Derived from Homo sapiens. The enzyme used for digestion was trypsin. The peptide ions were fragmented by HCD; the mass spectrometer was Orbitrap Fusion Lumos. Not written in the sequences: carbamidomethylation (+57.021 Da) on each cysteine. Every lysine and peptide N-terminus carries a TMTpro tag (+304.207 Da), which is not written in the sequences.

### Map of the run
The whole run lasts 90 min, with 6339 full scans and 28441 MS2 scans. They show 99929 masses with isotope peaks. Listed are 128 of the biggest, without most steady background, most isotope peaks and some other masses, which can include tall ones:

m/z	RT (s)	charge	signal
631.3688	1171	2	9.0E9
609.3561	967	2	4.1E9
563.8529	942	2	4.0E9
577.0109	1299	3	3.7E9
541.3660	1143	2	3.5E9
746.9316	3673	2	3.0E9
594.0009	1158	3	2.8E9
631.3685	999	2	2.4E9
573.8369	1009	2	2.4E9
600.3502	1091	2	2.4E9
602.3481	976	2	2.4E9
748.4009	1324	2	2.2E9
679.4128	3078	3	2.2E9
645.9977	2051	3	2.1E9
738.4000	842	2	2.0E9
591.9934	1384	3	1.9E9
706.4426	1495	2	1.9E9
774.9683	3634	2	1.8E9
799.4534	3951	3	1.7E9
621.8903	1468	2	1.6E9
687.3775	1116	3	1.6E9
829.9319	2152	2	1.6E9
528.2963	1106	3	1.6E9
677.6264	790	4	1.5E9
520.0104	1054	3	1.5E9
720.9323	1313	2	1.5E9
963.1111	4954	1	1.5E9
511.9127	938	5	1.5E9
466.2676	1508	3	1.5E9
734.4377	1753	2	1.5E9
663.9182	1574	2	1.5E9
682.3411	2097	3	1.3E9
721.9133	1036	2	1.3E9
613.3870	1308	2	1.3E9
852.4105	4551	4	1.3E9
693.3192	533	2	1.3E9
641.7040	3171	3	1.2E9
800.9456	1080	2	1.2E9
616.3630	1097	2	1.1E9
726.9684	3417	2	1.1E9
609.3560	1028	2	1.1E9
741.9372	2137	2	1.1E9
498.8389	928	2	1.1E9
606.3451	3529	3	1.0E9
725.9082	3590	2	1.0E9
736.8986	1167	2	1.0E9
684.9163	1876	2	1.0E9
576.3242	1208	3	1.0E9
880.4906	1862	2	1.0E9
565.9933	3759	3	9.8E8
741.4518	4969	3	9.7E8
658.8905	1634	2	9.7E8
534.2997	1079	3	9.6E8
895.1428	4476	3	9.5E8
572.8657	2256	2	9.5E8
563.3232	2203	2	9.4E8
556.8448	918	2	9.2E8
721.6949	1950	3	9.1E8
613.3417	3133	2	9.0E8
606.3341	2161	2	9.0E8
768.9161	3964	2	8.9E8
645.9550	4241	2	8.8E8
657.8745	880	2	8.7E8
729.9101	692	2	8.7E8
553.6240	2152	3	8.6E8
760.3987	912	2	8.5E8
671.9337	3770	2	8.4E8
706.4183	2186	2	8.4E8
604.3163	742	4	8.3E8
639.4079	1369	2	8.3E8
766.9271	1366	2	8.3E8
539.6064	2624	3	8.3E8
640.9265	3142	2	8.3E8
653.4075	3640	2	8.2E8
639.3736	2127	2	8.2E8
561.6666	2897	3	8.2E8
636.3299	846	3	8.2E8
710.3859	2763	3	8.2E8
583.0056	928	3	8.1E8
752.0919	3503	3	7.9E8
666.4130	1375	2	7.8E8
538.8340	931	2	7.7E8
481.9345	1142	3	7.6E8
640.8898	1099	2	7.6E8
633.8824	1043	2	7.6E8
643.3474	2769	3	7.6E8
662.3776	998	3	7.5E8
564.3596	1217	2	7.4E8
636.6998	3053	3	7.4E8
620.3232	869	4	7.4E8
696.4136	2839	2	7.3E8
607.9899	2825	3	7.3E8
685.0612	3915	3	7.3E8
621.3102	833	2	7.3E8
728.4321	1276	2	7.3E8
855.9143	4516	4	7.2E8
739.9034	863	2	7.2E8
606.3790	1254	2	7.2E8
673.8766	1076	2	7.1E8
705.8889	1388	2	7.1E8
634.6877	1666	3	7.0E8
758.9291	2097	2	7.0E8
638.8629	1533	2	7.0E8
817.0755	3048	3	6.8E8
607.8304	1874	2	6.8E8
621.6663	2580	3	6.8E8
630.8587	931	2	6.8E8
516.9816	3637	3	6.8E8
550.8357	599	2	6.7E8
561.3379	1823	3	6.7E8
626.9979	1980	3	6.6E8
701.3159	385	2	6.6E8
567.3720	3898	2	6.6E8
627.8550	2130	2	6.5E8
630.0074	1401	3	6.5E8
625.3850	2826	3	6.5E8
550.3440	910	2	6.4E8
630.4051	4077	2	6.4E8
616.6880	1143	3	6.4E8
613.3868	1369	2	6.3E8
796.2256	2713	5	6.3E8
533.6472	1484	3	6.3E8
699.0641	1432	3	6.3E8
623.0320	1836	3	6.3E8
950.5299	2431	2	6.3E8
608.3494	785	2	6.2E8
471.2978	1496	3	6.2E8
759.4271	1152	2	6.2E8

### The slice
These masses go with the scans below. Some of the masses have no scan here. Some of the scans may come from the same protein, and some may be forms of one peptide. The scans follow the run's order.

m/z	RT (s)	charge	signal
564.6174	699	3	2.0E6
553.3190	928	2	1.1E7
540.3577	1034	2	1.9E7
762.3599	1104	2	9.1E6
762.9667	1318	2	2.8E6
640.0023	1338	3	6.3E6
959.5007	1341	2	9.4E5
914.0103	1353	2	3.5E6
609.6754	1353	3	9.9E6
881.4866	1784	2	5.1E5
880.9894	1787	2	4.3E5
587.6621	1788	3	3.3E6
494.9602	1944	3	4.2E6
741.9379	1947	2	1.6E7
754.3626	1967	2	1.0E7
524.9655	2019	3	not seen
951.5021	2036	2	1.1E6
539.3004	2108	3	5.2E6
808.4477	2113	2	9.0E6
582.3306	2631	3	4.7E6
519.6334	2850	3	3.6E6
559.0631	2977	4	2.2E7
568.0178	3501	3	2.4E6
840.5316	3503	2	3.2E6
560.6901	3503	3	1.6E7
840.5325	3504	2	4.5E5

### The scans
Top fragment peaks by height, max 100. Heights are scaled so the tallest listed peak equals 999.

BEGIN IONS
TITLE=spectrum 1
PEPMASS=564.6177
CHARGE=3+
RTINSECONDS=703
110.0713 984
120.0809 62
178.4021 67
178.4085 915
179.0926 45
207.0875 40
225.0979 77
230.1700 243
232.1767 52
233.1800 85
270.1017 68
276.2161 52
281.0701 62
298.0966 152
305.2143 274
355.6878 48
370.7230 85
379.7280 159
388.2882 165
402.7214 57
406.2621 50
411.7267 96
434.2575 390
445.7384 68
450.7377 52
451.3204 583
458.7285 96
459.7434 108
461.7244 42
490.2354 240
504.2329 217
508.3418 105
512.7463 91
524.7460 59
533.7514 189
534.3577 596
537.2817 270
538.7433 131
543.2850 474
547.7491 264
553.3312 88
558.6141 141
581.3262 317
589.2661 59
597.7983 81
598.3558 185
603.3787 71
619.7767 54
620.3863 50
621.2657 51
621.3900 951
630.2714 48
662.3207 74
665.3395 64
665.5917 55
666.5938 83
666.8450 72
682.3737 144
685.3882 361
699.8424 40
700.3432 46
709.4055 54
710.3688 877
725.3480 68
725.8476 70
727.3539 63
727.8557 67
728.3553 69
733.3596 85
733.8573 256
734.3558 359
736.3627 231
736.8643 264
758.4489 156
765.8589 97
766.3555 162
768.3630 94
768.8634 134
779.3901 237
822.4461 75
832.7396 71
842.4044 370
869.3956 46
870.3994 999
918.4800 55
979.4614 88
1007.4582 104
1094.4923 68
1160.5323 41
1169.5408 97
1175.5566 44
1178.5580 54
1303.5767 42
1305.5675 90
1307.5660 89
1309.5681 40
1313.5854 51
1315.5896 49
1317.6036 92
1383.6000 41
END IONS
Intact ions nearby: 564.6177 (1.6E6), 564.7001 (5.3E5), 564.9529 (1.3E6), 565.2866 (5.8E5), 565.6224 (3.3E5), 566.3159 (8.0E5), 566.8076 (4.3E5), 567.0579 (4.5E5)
Interpretation: EFECHSM[Oxidation]K
Assignment confidence: high
Other possibilities: none
From: Thyroid receptor-interacting protein 11 (TRIP11, Q15643)
Annotation: b4 (870.3994), Imm-H (110.0713), y3-CH4SO (621.3900), b3 (710.3688), y2-CH4SO (534.3577), y1 (451.3204), prec-CH4SO+++ (543.2850), b1 (434.2575), a4 (842.4044), y3 (685.3882), b2 (581.3262), cleaved tag (305.2143), b6++ (547.7491), b5++ (504.2329), y2 (598.3558), y4-CH4SO++ (379.7280), y4-CH4SO (758.4489), a3 (682.3737), prec-H2O+++ (558.6141), b6-H2O++ (538.7433), b5 (1007.4582), y4++ (411.7267), a2 (553.3312), a5 (979.4614), y4 (822.4461), b6 (1094.4923), Imm-F (120.0809), y4-H2O++ (402.7214), y5-CH4SO (918.4800), b7++ (621.2657), a1 (406.2621)

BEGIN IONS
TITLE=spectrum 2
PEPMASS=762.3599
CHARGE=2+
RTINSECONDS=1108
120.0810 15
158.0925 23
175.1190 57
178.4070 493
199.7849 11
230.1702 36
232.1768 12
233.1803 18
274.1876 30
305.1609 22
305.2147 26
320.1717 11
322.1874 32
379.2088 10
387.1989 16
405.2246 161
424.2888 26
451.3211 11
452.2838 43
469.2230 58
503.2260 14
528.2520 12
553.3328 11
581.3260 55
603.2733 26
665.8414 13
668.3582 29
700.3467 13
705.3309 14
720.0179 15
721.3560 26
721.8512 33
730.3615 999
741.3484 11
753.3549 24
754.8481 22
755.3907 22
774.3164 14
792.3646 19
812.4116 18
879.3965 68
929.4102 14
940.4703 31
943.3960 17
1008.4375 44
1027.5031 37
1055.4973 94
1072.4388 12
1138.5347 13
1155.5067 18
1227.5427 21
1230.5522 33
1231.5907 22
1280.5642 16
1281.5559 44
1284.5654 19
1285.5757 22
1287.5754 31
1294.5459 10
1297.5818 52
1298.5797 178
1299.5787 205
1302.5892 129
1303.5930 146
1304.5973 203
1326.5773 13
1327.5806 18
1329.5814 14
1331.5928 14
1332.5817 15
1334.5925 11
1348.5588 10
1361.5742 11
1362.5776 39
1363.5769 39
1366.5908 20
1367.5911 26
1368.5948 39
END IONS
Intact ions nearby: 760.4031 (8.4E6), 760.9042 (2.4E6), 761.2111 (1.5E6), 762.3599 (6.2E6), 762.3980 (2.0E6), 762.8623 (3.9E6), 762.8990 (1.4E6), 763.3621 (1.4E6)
Interpretation: FESSGQDM[Oxidation]FR
Assignment confidence: fairly high
Other possibilities: none
From: Thyroid receptor-interacting protein 11 (TRIP11, Q15643)
Annotation: prec-CH4SO++ (730.3615), y3-CH4SO (405.2246), b7 (1055.4973), y8-CH4SO (879.3965), y3 (469.2230), y1 (175.1190), b2 (581.3260), y9-CH4SO (1008.4375), b1 (452.2838), a7 (1027.5031), y2 (322.1874), b6 (940.4703), b3 (668.3582), a1 (424.2888), cleaved tag (305.2147), prec-H2O++ (753.3549), y1-NH3 (158.0925), y2-NH3 (305.1609), b4 (755.3907), y7-CH4SO (792.3646), b5 (812.4116), y8 (943.3960), b9-NH3 (1332.5817), Imm-F (120.0810), y6-CH4SO (705.3309), b9-H2O (1331.5928), b8-CH4SO (1138.5347), y9 (1072.4388), a2 (553.3328)

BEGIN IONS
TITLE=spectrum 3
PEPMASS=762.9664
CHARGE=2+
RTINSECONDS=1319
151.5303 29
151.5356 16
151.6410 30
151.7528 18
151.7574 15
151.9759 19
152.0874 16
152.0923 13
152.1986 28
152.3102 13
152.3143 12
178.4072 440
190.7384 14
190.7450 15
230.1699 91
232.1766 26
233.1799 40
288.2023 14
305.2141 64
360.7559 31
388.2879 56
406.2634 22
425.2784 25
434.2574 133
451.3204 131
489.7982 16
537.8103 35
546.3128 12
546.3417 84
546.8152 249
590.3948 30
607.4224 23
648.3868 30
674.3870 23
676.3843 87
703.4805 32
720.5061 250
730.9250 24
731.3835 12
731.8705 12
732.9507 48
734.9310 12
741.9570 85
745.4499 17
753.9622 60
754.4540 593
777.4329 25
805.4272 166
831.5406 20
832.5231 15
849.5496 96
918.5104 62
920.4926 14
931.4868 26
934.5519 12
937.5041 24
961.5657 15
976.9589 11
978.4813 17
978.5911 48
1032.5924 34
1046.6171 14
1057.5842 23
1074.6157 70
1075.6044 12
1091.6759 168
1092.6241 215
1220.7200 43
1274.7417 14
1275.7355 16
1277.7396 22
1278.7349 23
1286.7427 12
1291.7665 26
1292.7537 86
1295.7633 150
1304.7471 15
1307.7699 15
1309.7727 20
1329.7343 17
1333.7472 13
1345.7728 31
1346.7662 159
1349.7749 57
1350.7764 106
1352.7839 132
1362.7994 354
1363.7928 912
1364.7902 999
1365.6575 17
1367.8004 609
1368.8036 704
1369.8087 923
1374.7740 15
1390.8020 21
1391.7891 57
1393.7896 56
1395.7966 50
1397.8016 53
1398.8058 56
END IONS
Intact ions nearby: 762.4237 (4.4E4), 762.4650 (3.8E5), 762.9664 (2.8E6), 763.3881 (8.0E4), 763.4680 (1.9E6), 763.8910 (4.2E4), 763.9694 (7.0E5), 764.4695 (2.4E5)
Interpretation: ELEELRK
Assignment confidence: medium
Other possibilities: ELEEIRK, very low
From: Thyroid receptor-interacting protein 11 (TRIP11, Q15643) (or a close relative)
Annotation for the first candidate: prec-NH3++ (754.4540), y3 (720.5061), y6 (1091.6759), b4 (805.4272), b1 (434.2574), y1 (451.3204), y4 (849.5496), b3 (676.3843), y6++ (546.3417), b6 (1074.6157), cleaved tag (305.2141), b5 (918.5104), prec-H2O++ (753.9622), y5 (978.5911), b6++ (537.8103), y3-NH3 (703.4805), a3 (648.3868), y2-NH3 (590.3948), a4 (777.4329), y4++ (425.2784), b6-NH3 (1057.5842), y2 (607.4224), a1 (406.2634), y4-H2O (831.5406), y5++ (489.7982), y5-NH3 (961.5657), y4-NH3 (832.5231), a6 (1046.6171)

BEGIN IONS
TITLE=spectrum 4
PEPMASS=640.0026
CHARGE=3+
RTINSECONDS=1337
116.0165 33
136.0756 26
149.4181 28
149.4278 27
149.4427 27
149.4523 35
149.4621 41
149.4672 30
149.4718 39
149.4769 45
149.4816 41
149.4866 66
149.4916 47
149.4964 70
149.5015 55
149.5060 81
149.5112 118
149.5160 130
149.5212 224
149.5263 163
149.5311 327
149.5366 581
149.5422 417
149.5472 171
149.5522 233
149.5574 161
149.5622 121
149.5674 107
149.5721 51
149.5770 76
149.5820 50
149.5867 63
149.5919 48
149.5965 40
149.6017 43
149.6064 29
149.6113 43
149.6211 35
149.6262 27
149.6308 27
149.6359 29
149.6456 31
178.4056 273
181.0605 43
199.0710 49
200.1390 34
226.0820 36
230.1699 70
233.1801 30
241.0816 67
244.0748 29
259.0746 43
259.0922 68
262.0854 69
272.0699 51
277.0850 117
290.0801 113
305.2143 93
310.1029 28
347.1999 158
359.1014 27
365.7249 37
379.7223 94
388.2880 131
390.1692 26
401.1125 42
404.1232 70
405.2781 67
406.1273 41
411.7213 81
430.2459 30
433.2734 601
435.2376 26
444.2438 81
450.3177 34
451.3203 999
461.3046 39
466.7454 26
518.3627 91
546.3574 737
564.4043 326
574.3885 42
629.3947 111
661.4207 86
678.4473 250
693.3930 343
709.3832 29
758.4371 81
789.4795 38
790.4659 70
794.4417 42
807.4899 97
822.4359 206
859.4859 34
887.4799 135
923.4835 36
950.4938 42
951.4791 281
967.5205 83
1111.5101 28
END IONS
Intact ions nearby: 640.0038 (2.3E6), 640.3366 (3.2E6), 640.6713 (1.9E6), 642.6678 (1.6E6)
Interpretation: QIM[Oxidation]EECENLK
Assignment confidence: high
Other possibilities: none
From: Thyroid receptor-interacting protein 11 (TRIP11, Q15643)
Annotation: y1 (451.3203), b2 (546.3574), b1 (433.2734), b3 (693.3930), y2 (564.4043), b5 (951.4791), y3 (678.4473), b4 (822.4359), b5-CH4SO (887.4799), b3-CH4SO (629.3947), y4 (807.4899), cleaved tag (305.2143), a2 (518.3627), y3-NH3 (661.4207), y5 (967.5205), b4-CH4SO (758.4371), y4-NH3 (790.4659), internal CEN (404.1232), a1 (405.2781), y5-NH3 (950.4938), a4 (794.4417), internal M[Oxidation]EE (406.1273), y4-H2O (789.4795), a5 (923.4835), b6 (1111.5101), internal IM[Oxidation]E (390.1692)

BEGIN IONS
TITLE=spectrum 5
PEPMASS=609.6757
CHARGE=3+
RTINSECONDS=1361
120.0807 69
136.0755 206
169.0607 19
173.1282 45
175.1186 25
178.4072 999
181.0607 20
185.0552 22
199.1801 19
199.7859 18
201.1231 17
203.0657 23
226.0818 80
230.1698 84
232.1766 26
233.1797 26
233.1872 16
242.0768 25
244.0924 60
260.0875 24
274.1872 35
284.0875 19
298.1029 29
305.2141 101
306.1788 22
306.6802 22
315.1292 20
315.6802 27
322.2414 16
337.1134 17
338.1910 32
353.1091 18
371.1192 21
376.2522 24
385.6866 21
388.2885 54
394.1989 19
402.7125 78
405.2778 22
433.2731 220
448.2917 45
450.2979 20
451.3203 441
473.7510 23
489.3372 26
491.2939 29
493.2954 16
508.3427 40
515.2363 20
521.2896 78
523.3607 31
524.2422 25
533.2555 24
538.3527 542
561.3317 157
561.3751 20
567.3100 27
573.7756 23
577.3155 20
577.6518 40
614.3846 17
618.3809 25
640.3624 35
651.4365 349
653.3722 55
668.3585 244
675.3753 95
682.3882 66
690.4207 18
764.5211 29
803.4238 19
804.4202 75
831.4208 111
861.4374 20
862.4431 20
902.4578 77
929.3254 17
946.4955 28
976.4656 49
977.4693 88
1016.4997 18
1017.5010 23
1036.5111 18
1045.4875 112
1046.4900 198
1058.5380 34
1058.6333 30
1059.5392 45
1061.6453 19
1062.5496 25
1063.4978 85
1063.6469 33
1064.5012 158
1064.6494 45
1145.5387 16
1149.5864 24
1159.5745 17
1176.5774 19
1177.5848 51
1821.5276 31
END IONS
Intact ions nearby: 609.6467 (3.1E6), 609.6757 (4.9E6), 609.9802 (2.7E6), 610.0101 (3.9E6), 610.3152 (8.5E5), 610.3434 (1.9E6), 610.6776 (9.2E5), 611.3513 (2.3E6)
Interpretation: QQNEGDSIISK
Assignment confidence: high
Other possibilities: none
From: Thyroid receptor-interacting protein 11 (TRIP11, Q15643)
Annotation: y2 (538.3527), y1 (451.3203), y3 (651.4365), b1 (433.2731), b2 (561.3317), b7-H2O (1045.4875), cleaved tag (305.2141), b3 (675.3753), b7 (1063.4978), b4 (804.4202), b6 (976.4656), y4 (764.5211), internal GDS-H2O (242.0768), internal GDS (260.0875), a1 (405.2778), b5 M+1 (862.4431), b5 (861.4374), b8 (1176.5774)
Probable co-eluting peptide: SEFYANEACK, 3+, precursor 609.65. Ions: b2 (521.2896), b3 (668.3585), y3 (682.3882), b4 (831.4208), b5 (902.4578), b6 (1016.4997), b7 (1145.5387), y7 (1159.5745)

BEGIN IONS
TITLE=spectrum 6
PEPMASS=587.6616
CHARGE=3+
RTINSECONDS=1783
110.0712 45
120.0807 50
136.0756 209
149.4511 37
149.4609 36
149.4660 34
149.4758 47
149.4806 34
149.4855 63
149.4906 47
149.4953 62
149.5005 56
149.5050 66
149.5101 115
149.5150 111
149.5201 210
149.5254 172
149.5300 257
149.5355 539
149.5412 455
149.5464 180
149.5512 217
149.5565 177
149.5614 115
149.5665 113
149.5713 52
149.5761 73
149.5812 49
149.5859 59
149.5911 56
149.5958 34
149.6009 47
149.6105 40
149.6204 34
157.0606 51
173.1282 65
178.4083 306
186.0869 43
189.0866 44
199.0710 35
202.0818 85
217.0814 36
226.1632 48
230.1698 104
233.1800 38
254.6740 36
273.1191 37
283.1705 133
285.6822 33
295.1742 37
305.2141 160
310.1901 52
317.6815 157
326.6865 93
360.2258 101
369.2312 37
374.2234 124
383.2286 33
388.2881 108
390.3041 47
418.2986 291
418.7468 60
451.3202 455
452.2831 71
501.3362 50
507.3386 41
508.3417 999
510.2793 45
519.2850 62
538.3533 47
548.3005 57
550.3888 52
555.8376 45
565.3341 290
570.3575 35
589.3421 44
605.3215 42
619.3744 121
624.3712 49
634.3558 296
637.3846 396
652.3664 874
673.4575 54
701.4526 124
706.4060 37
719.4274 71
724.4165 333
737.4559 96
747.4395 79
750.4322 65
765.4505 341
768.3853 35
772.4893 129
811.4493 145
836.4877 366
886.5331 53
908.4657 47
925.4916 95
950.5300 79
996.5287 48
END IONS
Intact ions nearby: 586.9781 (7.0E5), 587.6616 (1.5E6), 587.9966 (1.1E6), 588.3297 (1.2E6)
Interpretation: LM[Oxidation]SLANSSEGK
Assignment confidence: high
Other possibilities: none
From: Thyroid receptor-interacting protein 11 (TRIP11, Q15643)
Annotation: y2 (508.3417), b3 (652.3664), y1 (451.3202), y3 (637.3846), b5 (836.4877), b4 (765.4505), y4 (724.4165), b3-H2O (634.3558), b1 (418.2986), b2 (565.3341), cleaved tag (305.2141), y5 (811.4493), b5-CH4SO (772.4893), b4-CH4SO (701.4526), y3-H2O (619.3744), a4 (737.4559), y6 (925.4916), internal NS (202.0818), b4-H2O (747.4395), b6 (950.5300), b6-CH4SO (886.5331), y3-H2O++ (310.1901), b2-CH4SO (501.3362), a3 (624.3712), y1++ (226.1632), y7 (996.5287), y6-NH3 (908.4657), a1 (390.3041), internal SE-CO (189.0866), internal AN (186.0869), y4-H2O (706.4060), internal ANS (273.1191), y2++ (254.6740), internal SE (217.0814), internal SE-H2O (199.0710)

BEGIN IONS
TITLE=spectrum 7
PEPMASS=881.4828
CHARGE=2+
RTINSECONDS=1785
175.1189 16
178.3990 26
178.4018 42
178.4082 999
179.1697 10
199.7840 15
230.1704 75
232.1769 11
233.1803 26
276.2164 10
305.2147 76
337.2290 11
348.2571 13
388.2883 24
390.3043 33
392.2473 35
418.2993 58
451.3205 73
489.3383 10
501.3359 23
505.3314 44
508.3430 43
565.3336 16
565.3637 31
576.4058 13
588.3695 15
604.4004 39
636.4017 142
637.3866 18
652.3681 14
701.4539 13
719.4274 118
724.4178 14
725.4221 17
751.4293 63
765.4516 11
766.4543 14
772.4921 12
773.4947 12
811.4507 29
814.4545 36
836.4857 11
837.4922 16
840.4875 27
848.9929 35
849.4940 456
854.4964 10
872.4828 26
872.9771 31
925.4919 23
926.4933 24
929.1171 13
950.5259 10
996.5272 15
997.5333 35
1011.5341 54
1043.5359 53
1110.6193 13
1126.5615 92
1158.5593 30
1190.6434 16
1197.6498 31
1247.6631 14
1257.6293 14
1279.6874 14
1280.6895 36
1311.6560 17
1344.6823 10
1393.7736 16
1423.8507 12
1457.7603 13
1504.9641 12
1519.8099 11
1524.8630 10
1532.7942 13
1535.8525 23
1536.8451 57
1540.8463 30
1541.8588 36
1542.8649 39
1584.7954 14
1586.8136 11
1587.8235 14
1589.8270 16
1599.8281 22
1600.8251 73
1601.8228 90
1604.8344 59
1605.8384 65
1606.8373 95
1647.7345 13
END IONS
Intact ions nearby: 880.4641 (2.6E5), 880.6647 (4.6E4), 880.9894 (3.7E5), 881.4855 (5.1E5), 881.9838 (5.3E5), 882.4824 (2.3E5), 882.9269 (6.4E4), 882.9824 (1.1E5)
Interpretation: LM[Oxidation]SLANSSEGK picked at isotope +1
Assignment confidence: low
Other possibilities: LM[Oxidation]SLAN[Deamidated]SSEGK, very low
From: Thyroid receptor-interacting protein 11 (TRIP11, Q15643)
Annotation for the first candidate: prec-CH4SO++ M+1 (849.4940), cleaved tag (305.2147), y1 (451.3205), b1 (418.2993), y2 (508.3430), y10-CH4SO M+1 (1280.6895), y7 M+1 (997.5333), prec-CH4SO++ (848.9929), a1 (390.3043), prec-NH3++ M+1 (872.9771), y5 (811.4507), prec-NH3++ (872.4828), y6 M+1 (926.4933), b2-CH4SO (501.3359), y6 (925.4919), y3 (637.3866), y4 M+1 (725.4221), b2 (565.3336), b5 M+1 (837.4922), y7 (996.5272), b3-CH4SO (588.3695), b4 M+1 (766.4543), y4 (724.4178), y10-CH4SO (1279.6874), b3 (652.3681), b4-CH4SO (701.4539), b5-CH4SO M+1 (773.4947), b5-CH4SO (772.4921), b5 (836.4857), b4 (765.4516), b6 (950.5259)

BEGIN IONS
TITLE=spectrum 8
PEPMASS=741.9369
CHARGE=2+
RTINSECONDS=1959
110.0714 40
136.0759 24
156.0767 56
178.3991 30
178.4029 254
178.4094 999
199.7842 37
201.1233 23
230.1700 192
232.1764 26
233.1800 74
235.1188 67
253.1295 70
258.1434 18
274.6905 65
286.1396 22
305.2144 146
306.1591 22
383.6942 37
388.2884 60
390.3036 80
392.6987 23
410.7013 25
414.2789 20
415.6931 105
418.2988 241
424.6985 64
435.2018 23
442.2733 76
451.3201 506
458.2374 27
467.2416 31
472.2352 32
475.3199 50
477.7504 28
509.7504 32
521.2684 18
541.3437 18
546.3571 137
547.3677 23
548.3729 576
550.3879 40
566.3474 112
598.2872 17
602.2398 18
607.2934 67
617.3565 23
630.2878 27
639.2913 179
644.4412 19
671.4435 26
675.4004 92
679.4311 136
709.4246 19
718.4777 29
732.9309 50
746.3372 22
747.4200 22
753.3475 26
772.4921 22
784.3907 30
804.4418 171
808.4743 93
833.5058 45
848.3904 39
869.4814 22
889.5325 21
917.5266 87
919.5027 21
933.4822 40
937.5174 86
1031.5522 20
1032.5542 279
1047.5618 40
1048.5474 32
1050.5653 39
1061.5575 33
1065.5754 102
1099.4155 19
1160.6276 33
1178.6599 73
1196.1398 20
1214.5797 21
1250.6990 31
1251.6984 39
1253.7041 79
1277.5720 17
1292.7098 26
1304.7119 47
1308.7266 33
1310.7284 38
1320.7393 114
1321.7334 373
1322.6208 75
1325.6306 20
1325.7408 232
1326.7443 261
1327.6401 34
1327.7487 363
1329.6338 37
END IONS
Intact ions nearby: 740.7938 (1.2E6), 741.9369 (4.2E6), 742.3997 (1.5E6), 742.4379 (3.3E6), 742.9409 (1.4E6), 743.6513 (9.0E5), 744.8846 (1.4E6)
Interpretation: LQEELDK
Assignment confidence: fairly high
Other possibilities: IQEELDK, very low; LQEEIDK, very low
From: Thyroid receptor-interacting protein 11 (TRIP11, Q15643) (or a close relative)
Annotation for the first candidate: y1 (451.3201), b6 (1032.5542), b1 (418.2988), b4 (804.4418), cleaved tag (305.2144), b2 (546.3571), y3 (679.4311), y2 (566.3474), y6 (1065.5754), y4 (808.4743), b3 (675.4004), b5 (917.5266), y5 (937.5174), a1 (390.3036), prec-H2O++ (732.9309), y6-H2O (1047.5618), y6-NH3 (1048.5474), a5 (889.5325), y5-H2O (919.5027)

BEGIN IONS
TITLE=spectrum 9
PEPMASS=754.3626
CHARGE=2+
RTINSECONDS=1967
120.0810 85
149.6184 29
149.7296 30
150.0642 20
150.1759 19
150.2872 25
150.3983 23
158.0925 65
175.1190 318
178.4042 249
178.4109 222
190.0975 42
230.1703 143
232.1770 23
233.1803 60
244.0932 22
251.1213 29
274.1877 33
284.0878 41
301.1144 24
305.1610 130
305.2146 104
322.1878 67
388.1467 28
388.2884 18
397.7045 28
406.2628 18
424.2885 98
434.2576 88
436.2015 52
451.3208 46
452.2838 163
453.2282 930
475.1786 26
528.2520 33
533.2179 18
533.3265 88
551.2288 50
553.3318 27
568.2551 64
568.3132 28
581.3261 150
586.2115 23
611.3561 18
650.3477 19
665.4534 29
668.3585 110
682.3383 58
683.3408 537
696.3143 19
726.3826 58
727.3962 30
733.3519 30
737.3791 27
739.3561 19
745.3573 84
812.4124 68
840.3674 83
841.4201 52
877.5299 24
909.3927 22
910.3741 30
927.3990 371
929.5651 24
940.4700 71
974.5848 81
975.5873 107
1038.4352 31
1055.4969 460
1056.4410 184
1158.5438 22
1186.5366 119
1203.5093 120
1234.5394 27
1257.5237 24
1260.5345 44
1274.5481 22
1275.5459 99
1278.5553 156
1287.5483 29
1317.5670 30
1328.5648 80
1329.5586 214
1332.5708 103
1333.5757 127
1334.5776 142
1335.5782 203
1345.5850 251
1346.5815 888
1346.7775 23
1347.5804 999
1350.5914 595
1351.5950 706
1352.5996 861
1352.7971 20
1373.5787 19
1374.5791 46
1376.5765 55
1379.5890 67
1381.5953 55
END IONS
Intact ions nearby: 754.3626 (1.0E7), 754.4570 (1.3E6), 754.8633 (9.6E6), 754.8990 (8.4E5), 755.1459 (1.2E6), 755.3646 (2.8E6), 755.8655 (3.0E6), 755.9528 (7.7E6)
Compared with scan 2, this peptide measures about 15.99 Da lighter. The peaks in common include that scan's b1, b2, b3, b5, b6, b7, y1 and y2. Shifted by that mass: scan 2's y3 to 453.2282, y8 to 927.3990, y9 to 1056.4410.
Interpretation: FESSGQDMFR
Assignment confidence: high
Other possibilities: none
From: Thyroid receptor-interacting protein 11 (TRIP11, Q15643)
Annotation: y3 (453.2282), b7 (1055.4969), y8 (927.3990), y1 (175.1190), y9 (1056.4410), b1 (452.2838), b2 (581.3261), y2-NH3 (305.1610), b8 (1186.5366), b3 (668.3585), cleaved tag (305.2146), a1 (424.2885), Imm-F (120.0810), prec-H2O++ (745.3573), y7 (840.3674), b6 (940.4700), b5 (812.4124), y2 (322.1878), y1-NH3 (158.0925), y4 (568.2551), y3-NH3 (436.2015), y4-NH3 (551.2288), y9-H2O (1038.4352), y8-NH3 (910.3741), internal SGQD (388.1467), a2 (553.3318), b4-H2O (737.3791), internal GQD (301.1144), y8-H2O (909.3927), a8 (1158.5438), b3-H2O (650.3477), y5 (696.3143)

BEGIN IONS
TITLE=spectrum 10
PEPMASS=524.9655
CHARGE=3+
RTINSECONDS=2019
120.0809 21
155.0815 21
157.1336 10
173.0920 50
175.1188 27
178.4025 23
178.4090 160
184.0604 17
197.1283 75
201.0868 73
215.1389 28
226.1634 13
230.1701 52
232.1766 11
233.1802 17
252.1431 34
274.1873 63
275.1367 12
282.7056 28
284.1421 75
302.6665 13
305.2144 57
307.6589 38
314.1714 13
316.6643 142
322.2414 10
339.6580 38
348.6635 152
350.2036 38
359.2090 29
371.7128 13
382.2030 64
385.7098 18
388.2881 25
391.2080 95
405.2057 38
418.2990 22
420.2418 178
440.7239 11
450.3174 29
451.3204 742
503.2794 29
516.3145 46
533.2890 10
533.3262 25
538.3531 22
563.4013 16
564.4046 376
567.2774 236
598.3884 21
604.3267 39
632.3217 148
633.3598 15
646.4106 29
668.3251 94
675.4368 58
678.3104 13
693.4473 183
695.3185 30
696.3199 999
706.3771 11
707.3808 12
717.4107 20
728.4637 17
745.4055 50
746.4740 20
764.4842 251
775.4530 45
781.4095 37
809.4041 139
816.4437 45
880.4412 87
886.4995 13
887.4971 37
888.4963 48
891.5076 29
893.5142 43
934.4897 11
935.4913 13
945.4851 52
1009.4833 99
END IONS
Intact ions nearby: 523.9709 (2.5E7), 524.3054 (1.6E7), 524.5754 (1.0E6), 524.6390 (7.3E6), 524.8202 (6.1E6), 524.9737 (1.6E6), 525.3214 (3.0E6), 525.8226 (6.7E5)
Interpretation: DM[Oxidation]EIAELK
Assignment confidence: high
Other possibilities: none
From: Thyroid receptor-interacting protein 11 (TRIP11, Q15643)
Annotation: b3 (696.3199), y1 (451.3204), y2 (564.4046), y4 (764.4842), b2 (567.2774), y3 (693.4473), b1 (420.2418), b3-CH4SO (632.3217), b4 (809.4041), b6 (1009.4833), a3 (668.3251), b5 (880.4412), internal AE (201.0868), y3-H2O (675.4368), cleaved tag (305.2144), b6-CH4SO (945.4851), b4-CH4SO (745.4055), internal AE-CO (173.0920), b5-CH4SO (816.4437), a4 (781.4095), b2-CH4SO (503.2794), y2++ (282.7056), y4-H2O (746.4740), internal EIA (314.1714), b3-H2O (678.3104), y1++ (226.1634)

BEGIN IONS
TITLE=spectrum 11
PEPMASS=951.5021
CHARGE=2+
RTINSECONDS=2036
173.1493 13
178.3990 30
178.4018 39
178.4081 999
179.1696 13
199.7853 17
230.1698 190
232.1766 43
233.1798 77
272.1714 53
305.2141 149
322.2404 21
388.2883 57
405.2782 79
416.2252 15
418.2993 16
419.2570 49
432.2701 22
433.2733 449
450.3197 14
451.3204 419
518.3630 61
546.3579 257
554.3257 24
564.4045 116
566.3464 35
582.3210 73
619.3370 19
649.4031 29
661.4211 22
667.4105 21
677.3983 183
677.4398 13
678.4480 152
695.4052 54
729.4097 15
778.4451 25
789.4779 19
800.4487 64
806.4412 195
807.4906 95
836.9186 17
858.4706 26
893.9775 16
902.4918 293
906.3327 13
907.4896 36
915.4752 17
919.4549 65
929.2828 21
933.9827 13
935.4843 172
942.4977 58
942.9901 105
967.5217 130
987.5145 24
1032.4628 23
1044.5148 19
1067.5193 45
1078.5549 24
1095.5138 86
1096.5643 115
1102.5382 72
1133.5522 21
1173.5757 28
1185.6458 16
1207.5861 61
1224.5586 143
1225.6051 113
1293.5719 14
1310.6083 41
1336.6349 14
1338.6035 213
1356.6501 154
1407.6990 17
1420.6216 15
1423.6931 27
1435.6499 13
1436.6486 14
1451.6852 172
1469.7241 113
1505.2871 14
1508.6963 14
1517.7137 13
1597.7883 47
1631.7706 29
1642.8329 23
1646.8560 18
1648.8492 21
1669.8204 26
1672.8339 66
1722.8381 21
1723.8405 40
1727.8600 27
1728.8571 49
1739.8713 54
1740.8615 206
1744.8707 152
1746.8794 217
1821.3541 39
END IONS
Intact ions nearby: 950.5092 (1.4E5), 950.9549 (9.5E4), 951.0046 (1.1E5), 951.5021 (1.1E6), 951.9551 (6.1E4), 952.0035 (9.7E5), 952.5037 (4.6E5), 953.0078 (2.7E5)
Compared with scan 4, this peptide measures about 16.00 Da lighter. Shared peaks include that scan's b1, b2, y1, y2, y3, y4 and y5. Shifted by that mass: scan 4's b3 to 677.3983, b4 to 806.4412, b5 to 935.4843, b6 to 1095.5138.
Interpretation: QIMEECENLK
Assignment confidence: high
Other possibilities: none
From: Thyroid receptor-interacting protein 11 (TRIP11, Q15643)
Annotation: b1 (433.2733), y1 (451.3204), b2 (546.3579), b8 (1338.6035), b4 (806.4412), b3 (677.3983), b9 (1451.6852), b5 (935.4843), y8 (1356.6501), y3 (678.4480), cleaved tag (305.2141), b7 (1224.5586), y5 (967.5217), y2 (564.4045), y6 (1096.5643), y7 (1225.6051), y9 (1469.7241), prec-NH3++ (942.9901), y4 (807.4906), b6 (1095.5138), a1 (405.2782), a2 (518.3630), y7-H2O (1207.5861), prec-H2O++ (942.4977), a6 (1067.5193), a8 (1310.6083), a5 (907.4896), a3 (649.4031), a9 (1423.6931), a4 (778.4451), y6-H2O (1078.5549), y3-NH3 (661.4211), y4-H2O (789.4779)

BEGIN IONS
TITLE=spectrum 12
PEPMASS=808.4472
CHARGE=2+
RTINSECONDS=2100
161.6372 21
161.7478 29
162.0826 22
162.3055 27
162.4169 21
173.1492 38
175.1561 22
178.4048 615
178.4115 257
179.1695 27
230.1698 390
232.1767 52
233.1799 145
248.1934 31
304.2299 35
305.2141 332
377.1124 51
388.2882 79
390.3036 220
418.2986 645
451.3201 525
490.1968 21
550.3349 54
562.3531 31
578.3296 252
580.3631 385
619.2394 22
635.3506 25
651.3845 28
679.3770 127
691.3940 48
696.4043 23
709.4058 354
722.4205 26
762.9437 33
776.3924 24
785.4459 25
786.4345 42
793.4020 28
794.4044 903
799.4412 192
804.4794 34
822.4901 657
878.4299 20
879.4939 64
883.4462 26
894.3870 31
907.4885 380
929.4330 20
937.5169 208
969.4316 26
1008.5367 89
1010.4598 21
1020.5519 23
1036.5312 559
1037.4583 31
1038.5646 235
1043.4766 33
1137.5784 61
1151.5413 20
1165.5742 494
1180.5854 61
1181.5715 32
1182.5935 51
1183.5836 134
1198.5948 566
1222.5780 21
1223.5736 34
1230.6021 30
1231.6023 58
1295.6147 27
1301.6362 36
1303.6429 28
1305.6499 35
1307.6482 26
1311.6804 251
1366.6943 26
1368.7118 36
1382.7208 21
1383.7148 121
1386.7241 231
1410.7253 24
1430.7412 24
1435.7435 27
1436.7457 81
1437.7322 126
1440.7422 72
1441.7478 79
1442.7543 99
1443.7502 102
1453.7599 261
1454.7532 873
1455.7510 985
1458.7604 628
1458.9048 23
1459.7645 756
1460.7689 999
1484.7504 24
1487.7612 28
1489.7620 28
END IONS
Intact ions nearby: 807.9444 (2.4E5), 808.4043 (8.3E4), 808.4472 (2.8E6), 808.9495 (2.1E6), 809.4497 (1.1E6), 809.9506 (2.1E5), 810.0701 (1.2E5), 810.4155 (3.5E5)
Interpretation: LCTDLEEK
Assignment confidence: high
Other possibilities: none
From: Thyroid receptor-interacting protein 11 (TRIP11, Q15643)
Annotation: b4 (794.4044), y4 (822.4901), b1 (418.2986), y7 (1198.5948), b6 (1036.5312), y1 (451.3201), b7 (1165.5742), y2 (580.3631), b5 (907.4885), y3 (709.4058), cleaved tag (305.2141), b2 (578.3296), y6 (1038.5646), a1 (390.3036), y5 (937.5169), prec-H2O++ (799.4412), b3 (679.3770), a6 (1008.5367), a5 (879.4939), a7 (1137.5784), y7-H2O (1180.5854), a2 (550.3349), internal CTD (377.1124), y3-H2O (691.3940), y4-H2O (804.4794), y7-NH3 (1181.5715), y2-H2O (562.3531), a3 (651.3845), b4-H2O (776.3924), y6-H2O (1020.5519), internal CTDL (490.1968)

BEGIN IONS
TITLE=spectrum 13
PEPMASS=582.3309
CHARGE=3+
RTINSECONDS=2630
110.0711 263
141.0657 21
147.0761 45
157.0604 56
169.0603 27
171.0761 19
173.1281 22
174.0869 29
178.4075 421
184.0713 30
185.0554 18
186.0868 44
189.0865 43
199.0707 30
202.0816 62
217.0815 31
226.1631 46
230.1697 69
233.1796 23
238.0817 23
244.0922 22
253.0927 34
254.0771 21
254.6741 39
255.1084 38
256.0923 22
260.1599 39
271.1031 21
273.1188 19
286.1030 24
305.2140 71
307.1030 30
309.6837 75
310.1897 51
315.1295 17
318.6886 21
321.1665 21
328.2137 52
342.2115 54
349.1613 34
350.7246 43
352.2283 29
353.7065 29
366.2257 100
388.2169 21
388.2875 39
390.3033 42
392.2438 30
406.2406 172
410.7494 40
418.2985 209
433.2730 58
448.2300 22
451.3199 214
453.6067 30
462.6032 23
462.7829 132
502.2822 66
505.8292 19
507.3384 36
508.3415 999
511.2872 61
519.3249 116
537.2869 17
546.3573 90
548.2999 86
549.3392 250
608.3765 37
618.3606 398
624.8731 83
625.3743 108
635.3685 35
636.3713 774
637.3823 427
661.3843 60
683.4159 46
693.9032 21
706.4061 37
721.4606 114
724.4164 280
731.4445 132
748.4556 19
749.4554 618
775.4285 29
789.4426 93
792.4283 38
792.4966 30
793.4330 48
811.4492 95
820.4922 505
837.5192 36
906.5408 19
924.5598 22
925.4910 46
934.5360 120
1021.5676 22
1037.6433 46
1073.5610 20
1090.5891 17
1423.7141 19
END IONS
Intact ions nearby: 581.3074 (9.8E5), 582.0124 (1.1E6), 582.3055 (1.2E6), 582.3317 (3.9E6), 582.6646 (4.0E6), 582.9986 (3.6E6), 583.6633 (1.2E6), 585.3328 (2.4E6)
Compared with scan 6, the neutral mass is about 15.99 Da lighter. The peaks in common include that scan's y1, y1++, y2, y2++, y3, y4, y5 and y6. Moved by the same mass: that scan's b2 to 549.3392, b3 to 636.3713, b4 to 749.4554, b5 to 820.4922, b6 to 934.5360.
Interpretation: LMSLANSSEGK
Assignment confidence: high
Other possibilities: none
From: Thyroid receptor-interacting protein 11 (TRIP11, Q15643)
Annotation: y2 (508.3415), b3 (636.3713), b4 (749.4554), b5 (820.4922), y3 (637.3823), b3-H2O (618.3606), y4 (724.4164), b2 (549.3392), y1 (451.3199), b1 (418.2985), b4-H2O (731.4445), b6 (934.5360), a4 (721.4606), y5 (811.4492), cleaved tag (305.2140), internal NS (202.0816), y3-H2O++ (310.1897), y5-H2O (793.4330), y1++ (226.1631), y6 (925.4910), internal AN (186.0868), internal SE-CO (189.0865), a1 (390.3033), y2++ (254.6741), internal ANS-H2O (255.1084), y4-H2O (706.4061), a3 (608.3765), internal SE (217.0815), internal NS-H2O (184.0713), internal SE-H2O (199.0707), a5 (792.4966), internal NS-CO (174.0869), y4-H2O++ (353.7065), b7 (1021.5676), internal ANS (273.1188), a6 (906.5408), b8-H2O (1090.5891)

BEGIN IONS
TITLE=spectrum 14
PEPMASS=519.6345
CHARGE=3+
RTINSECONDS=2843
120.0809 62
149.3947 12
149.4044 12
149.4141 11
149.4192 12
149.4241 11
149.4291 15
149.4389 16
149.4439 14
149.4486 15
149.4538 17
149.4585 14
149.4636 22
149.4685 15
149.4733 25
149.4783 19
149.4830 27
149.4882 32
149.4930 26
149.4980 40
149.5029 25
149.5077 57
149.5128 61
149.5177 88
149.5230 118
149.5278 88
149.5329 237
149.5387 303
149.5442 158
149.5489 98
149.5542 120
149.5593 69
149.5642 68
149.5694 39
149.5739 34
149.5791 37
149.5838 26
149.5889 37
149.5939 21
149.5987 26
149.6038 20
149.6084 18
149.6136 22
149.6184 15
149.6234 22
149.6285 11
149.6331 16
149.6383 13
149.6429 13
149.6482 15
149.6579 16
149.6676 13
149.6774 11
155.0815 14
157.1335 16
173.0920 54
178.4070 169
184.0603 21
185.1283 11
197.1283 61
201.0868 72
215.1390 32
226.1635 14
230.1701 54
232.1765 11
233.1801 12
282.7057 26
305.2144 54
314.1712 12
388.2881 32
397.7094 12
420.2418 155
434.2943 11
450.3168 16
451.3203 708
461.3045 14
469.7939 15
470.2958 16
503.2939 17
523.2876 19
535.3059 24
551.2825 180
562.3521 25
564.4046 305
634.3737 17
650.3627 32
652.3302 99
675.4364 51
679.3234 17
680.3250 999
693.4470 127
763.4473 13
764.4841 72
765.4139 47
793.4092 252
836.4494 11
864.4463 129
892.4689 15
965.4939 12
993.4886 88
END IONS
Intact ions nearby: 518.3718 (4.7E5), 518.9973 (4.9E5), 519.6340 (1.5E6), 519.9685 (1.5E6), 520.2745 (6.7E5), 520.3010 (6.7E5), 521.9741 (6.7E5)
Against scan 10, this peptide measures about 15.99 Da lighter. Shared peaks include scan 10's b1, y1, y1++, y2, y2++, y3 and y4. Shifted by that mass: scan 10's b2 to 551.2825, b3 to 680.3250, b4 to 793.4092, b5 to 864.4463, b6 to 993.4886.
Interpretation: DMEIAELK
Assignment confidence: high
Other possibilities: none
From: Thyroid receptor-interacting protein 11 (TRIP11, Q15643)
Annotation: b3 (680.3250), y1 (451.3203), y2 (564.4046), b4 (793.4092), b2 (551.2825), b1 (420.2418), b5 (864.4463), y3 (693.4470), a3 (652.3302), b6 (993.4886), internal AE (201.0868), y4 (764.4841), cleaved tag (305.2144), internal AE-CO (173.0920), y3-H2O (675.4364), a4 (765.4139), y2++ (282.7057), a2 (523.2876), internal IA-CO (157.1335), y1++ (226.1635), a6 (965.4939), internal EIA (314.1712), a5 (836.4494), y1-NH3 (434.2943), internal IA (185.1283)

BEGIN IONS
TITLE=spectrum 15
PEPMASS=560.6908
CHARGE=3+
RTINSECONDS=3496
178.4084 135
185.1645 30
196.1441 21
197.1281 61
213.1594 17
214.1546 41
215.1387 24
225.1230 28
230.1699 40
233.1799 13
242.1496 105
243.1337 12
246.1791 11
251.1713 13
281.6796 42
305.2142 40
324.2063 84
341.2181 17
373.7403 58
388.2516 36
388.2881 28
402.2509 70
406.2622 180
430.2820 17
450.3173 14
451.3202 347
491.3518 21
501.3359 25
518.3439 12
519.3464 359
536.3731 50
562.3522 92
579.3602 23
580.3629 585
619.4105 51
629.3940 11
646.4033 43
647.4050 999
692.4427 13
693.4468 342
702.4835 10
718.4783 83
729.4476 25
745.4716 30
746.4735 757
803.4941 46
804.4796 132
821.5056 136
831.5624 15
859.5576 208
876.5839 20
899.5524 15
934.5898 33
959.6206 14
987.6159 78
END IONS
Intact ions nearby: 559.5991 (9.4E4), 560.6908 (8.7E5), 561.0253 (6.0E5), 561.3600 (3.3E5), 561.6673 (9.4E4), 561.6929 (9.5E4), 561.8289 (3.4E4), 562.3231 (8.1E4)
Interpretation: TIQVLQIEK
Assignment confidence: high
Other possibilities: none
From: Thyroid receptor-interacting protein 11 (TRIP11, Q15643)
Annotation: b3 (647.4050), b4 (746.4735), y2 (580.3629), b2 (519.3464), y1 (451.3202), y3 (693.4468), b5 (859.5576), b1 (406.2622), y4 (821.5056), y4-NH3 (804.4796), internal IQ (242.1496), y2-H2O (562.3522), a4 (718.4783), b6 (987.6159), y4-H2O++ (402.2509), a3 (619.4105), y4-H2O (803.4941), y2-H2O++ (281.6796), internal IQ-CO (214.1546), cleaved tag (305.2142), y5 (934.5898), internal VL-CO (185.1645), internal IE-H2O (225.1230), b2-H2O (501.3359), b4-NH3 (729.4476), internal IE-CO (215.1387), a2 (491.3518), internal IQV (341.2181), internal VL (213.1594), a5 (831.5624), a6 (959.6206), internal IE (243.1337), b3-H2O (629.3940)

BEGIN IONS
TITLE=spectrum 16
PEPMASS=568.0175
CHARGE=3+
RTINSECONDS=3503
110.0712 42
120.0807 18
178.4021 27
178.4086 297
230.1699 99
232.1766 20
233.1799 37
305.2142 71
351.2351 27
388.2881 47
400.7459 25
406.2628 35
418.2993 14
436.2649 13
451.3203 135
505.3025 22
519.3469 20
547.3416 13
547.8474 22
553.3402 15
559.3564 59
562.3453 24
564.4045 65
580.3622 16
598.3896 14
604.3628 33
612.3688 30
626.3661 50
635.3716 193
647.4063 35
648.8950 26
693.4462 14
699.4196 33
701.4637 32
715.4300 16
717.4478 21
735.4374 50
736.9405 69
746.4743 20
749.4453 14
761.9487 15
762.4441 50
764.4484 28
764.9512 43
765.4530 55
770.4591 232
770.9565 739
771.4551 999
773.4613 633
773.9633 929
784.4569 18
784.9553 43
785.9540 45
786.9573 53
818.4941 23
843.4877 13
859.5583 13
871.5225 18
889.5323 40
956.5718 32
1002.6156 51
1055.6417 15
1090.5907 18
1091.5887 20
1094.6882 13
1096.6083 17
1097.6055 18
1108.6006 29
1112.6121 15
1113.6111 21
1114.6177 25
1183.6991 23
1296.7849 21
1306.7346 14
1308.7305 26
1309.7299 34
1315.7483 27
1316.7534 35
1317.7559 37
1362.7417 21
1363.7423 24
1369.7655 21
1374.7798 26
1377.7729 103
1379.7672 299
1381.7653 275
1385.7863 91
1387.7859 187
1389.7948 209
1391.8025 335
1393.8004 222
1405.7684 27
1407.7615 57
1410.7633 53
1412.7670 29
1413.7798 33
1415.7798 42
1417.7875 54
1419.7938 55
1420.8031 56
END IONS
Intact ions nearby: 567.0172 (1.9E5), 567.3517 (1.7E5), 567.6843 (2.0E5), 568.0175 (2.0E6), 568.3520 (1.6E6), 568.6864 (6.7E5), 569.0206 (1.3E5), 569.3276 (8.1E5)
Interpretation: TIQVLQIEK, carrying a sodium ion in place of a proton (+21.982 Da) at an undetermined site
Assignment confidence: low
Other possibilities: none
From: Thyroid receptor-interacting protein 11 (TRIP11, Q15643), if the peptide is right
Annotation: y1 (451.3203), cleaved tag (305.2142), b1 (406.2628), b3 (647.4063), y5 (956.5718), y8++ (648.8950), prec-NH3+++ (562.3453), y7 (1183.6991), y8 (1296.7849), b2 (519.3469), b4 (746.4743), y3 (715.4300), y6 (1055.6417), b5 (859.5583), y4 (843.4877)

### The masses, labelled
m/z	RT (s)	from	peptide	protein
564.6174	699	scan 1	EFECHSM[Oxidation]K	TRIP11
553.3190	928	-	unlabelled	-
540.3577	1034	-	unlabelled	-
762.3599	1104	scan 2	FESSGQDM[Oxidation]FR	TRIP11
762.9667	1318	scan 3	ELEELRK (I or L uncertain)	TRIP11 (or a close relative)
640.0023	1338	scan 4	QIM[Oxidation]EECENLK	TRIP11
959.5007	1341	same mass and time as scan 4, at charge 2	QIM[Oxidation]EECENLK	TRIP11
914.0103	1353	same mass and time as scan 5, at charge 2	QQNEGDSIISK	TRIP11
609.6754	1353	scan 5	QQNEGDSIISK	TRIP11
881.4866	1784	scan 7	LM[Oxidation]SLANSSEGK picked at isotope +1 (uncertain)	TRIP11
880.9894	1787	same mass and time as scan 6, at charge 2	LM[Oxidation]SLANSSEGK	TRIP11
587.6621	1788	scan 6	LM[Oxidation]SLANSSEGK	TRIP11
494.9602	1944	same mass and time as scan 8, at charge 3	LQEELDK	TRIP11 (or a close relative)
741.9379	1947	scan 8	LQEELDK	TRIP11 (or a close relative)
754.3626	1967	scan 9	FESSGQDMFR	TRIP11
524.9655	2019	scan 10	DM[Oxidation]EIAELK	TRIP11
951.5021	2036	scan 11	QIMEECENLK	TRIP11
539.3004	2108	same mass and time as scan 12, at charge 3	LCTDLEEK	TRIP11
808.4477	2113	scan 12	LCTDLEEK	TRIP11
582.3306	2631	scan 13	LMSLANSSEGK	TRIP11
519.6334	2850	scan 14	DMEIAELK	TRIP11
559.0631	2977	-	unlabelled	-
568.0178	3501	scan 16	TIQVLQIEK, carrying a sodium ion in place of a proton (+21.982 Da) at an undetermined site (only a guess)	TRIP11, if the peptide is right
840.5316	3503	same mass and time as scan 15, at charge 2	TIQVLQIEK	TRIP11
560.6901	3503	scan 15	TIQVLQIEK	TRIP11
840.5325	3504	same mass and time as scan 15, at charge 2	TIQVLQIEK	TRIP11

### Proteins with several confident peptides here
- Scans 1, 2, 3, 4, 5, 6, 7, 8, 9, 10, 11, 12, 13, 14 and 15: 10 peptides of Thyroid receptor-interacting protein 11 (TRIP11, Q15643). These scans cover residues 74-81, 293-301, 345-354, 521-531, 772-779, 827-833, 1147-1156, 1348-1354, 1497-1504 and 1768-1778 of its 1979 residues. 2 of the peptides could also come from a close relative. Scan 16 may belong here too.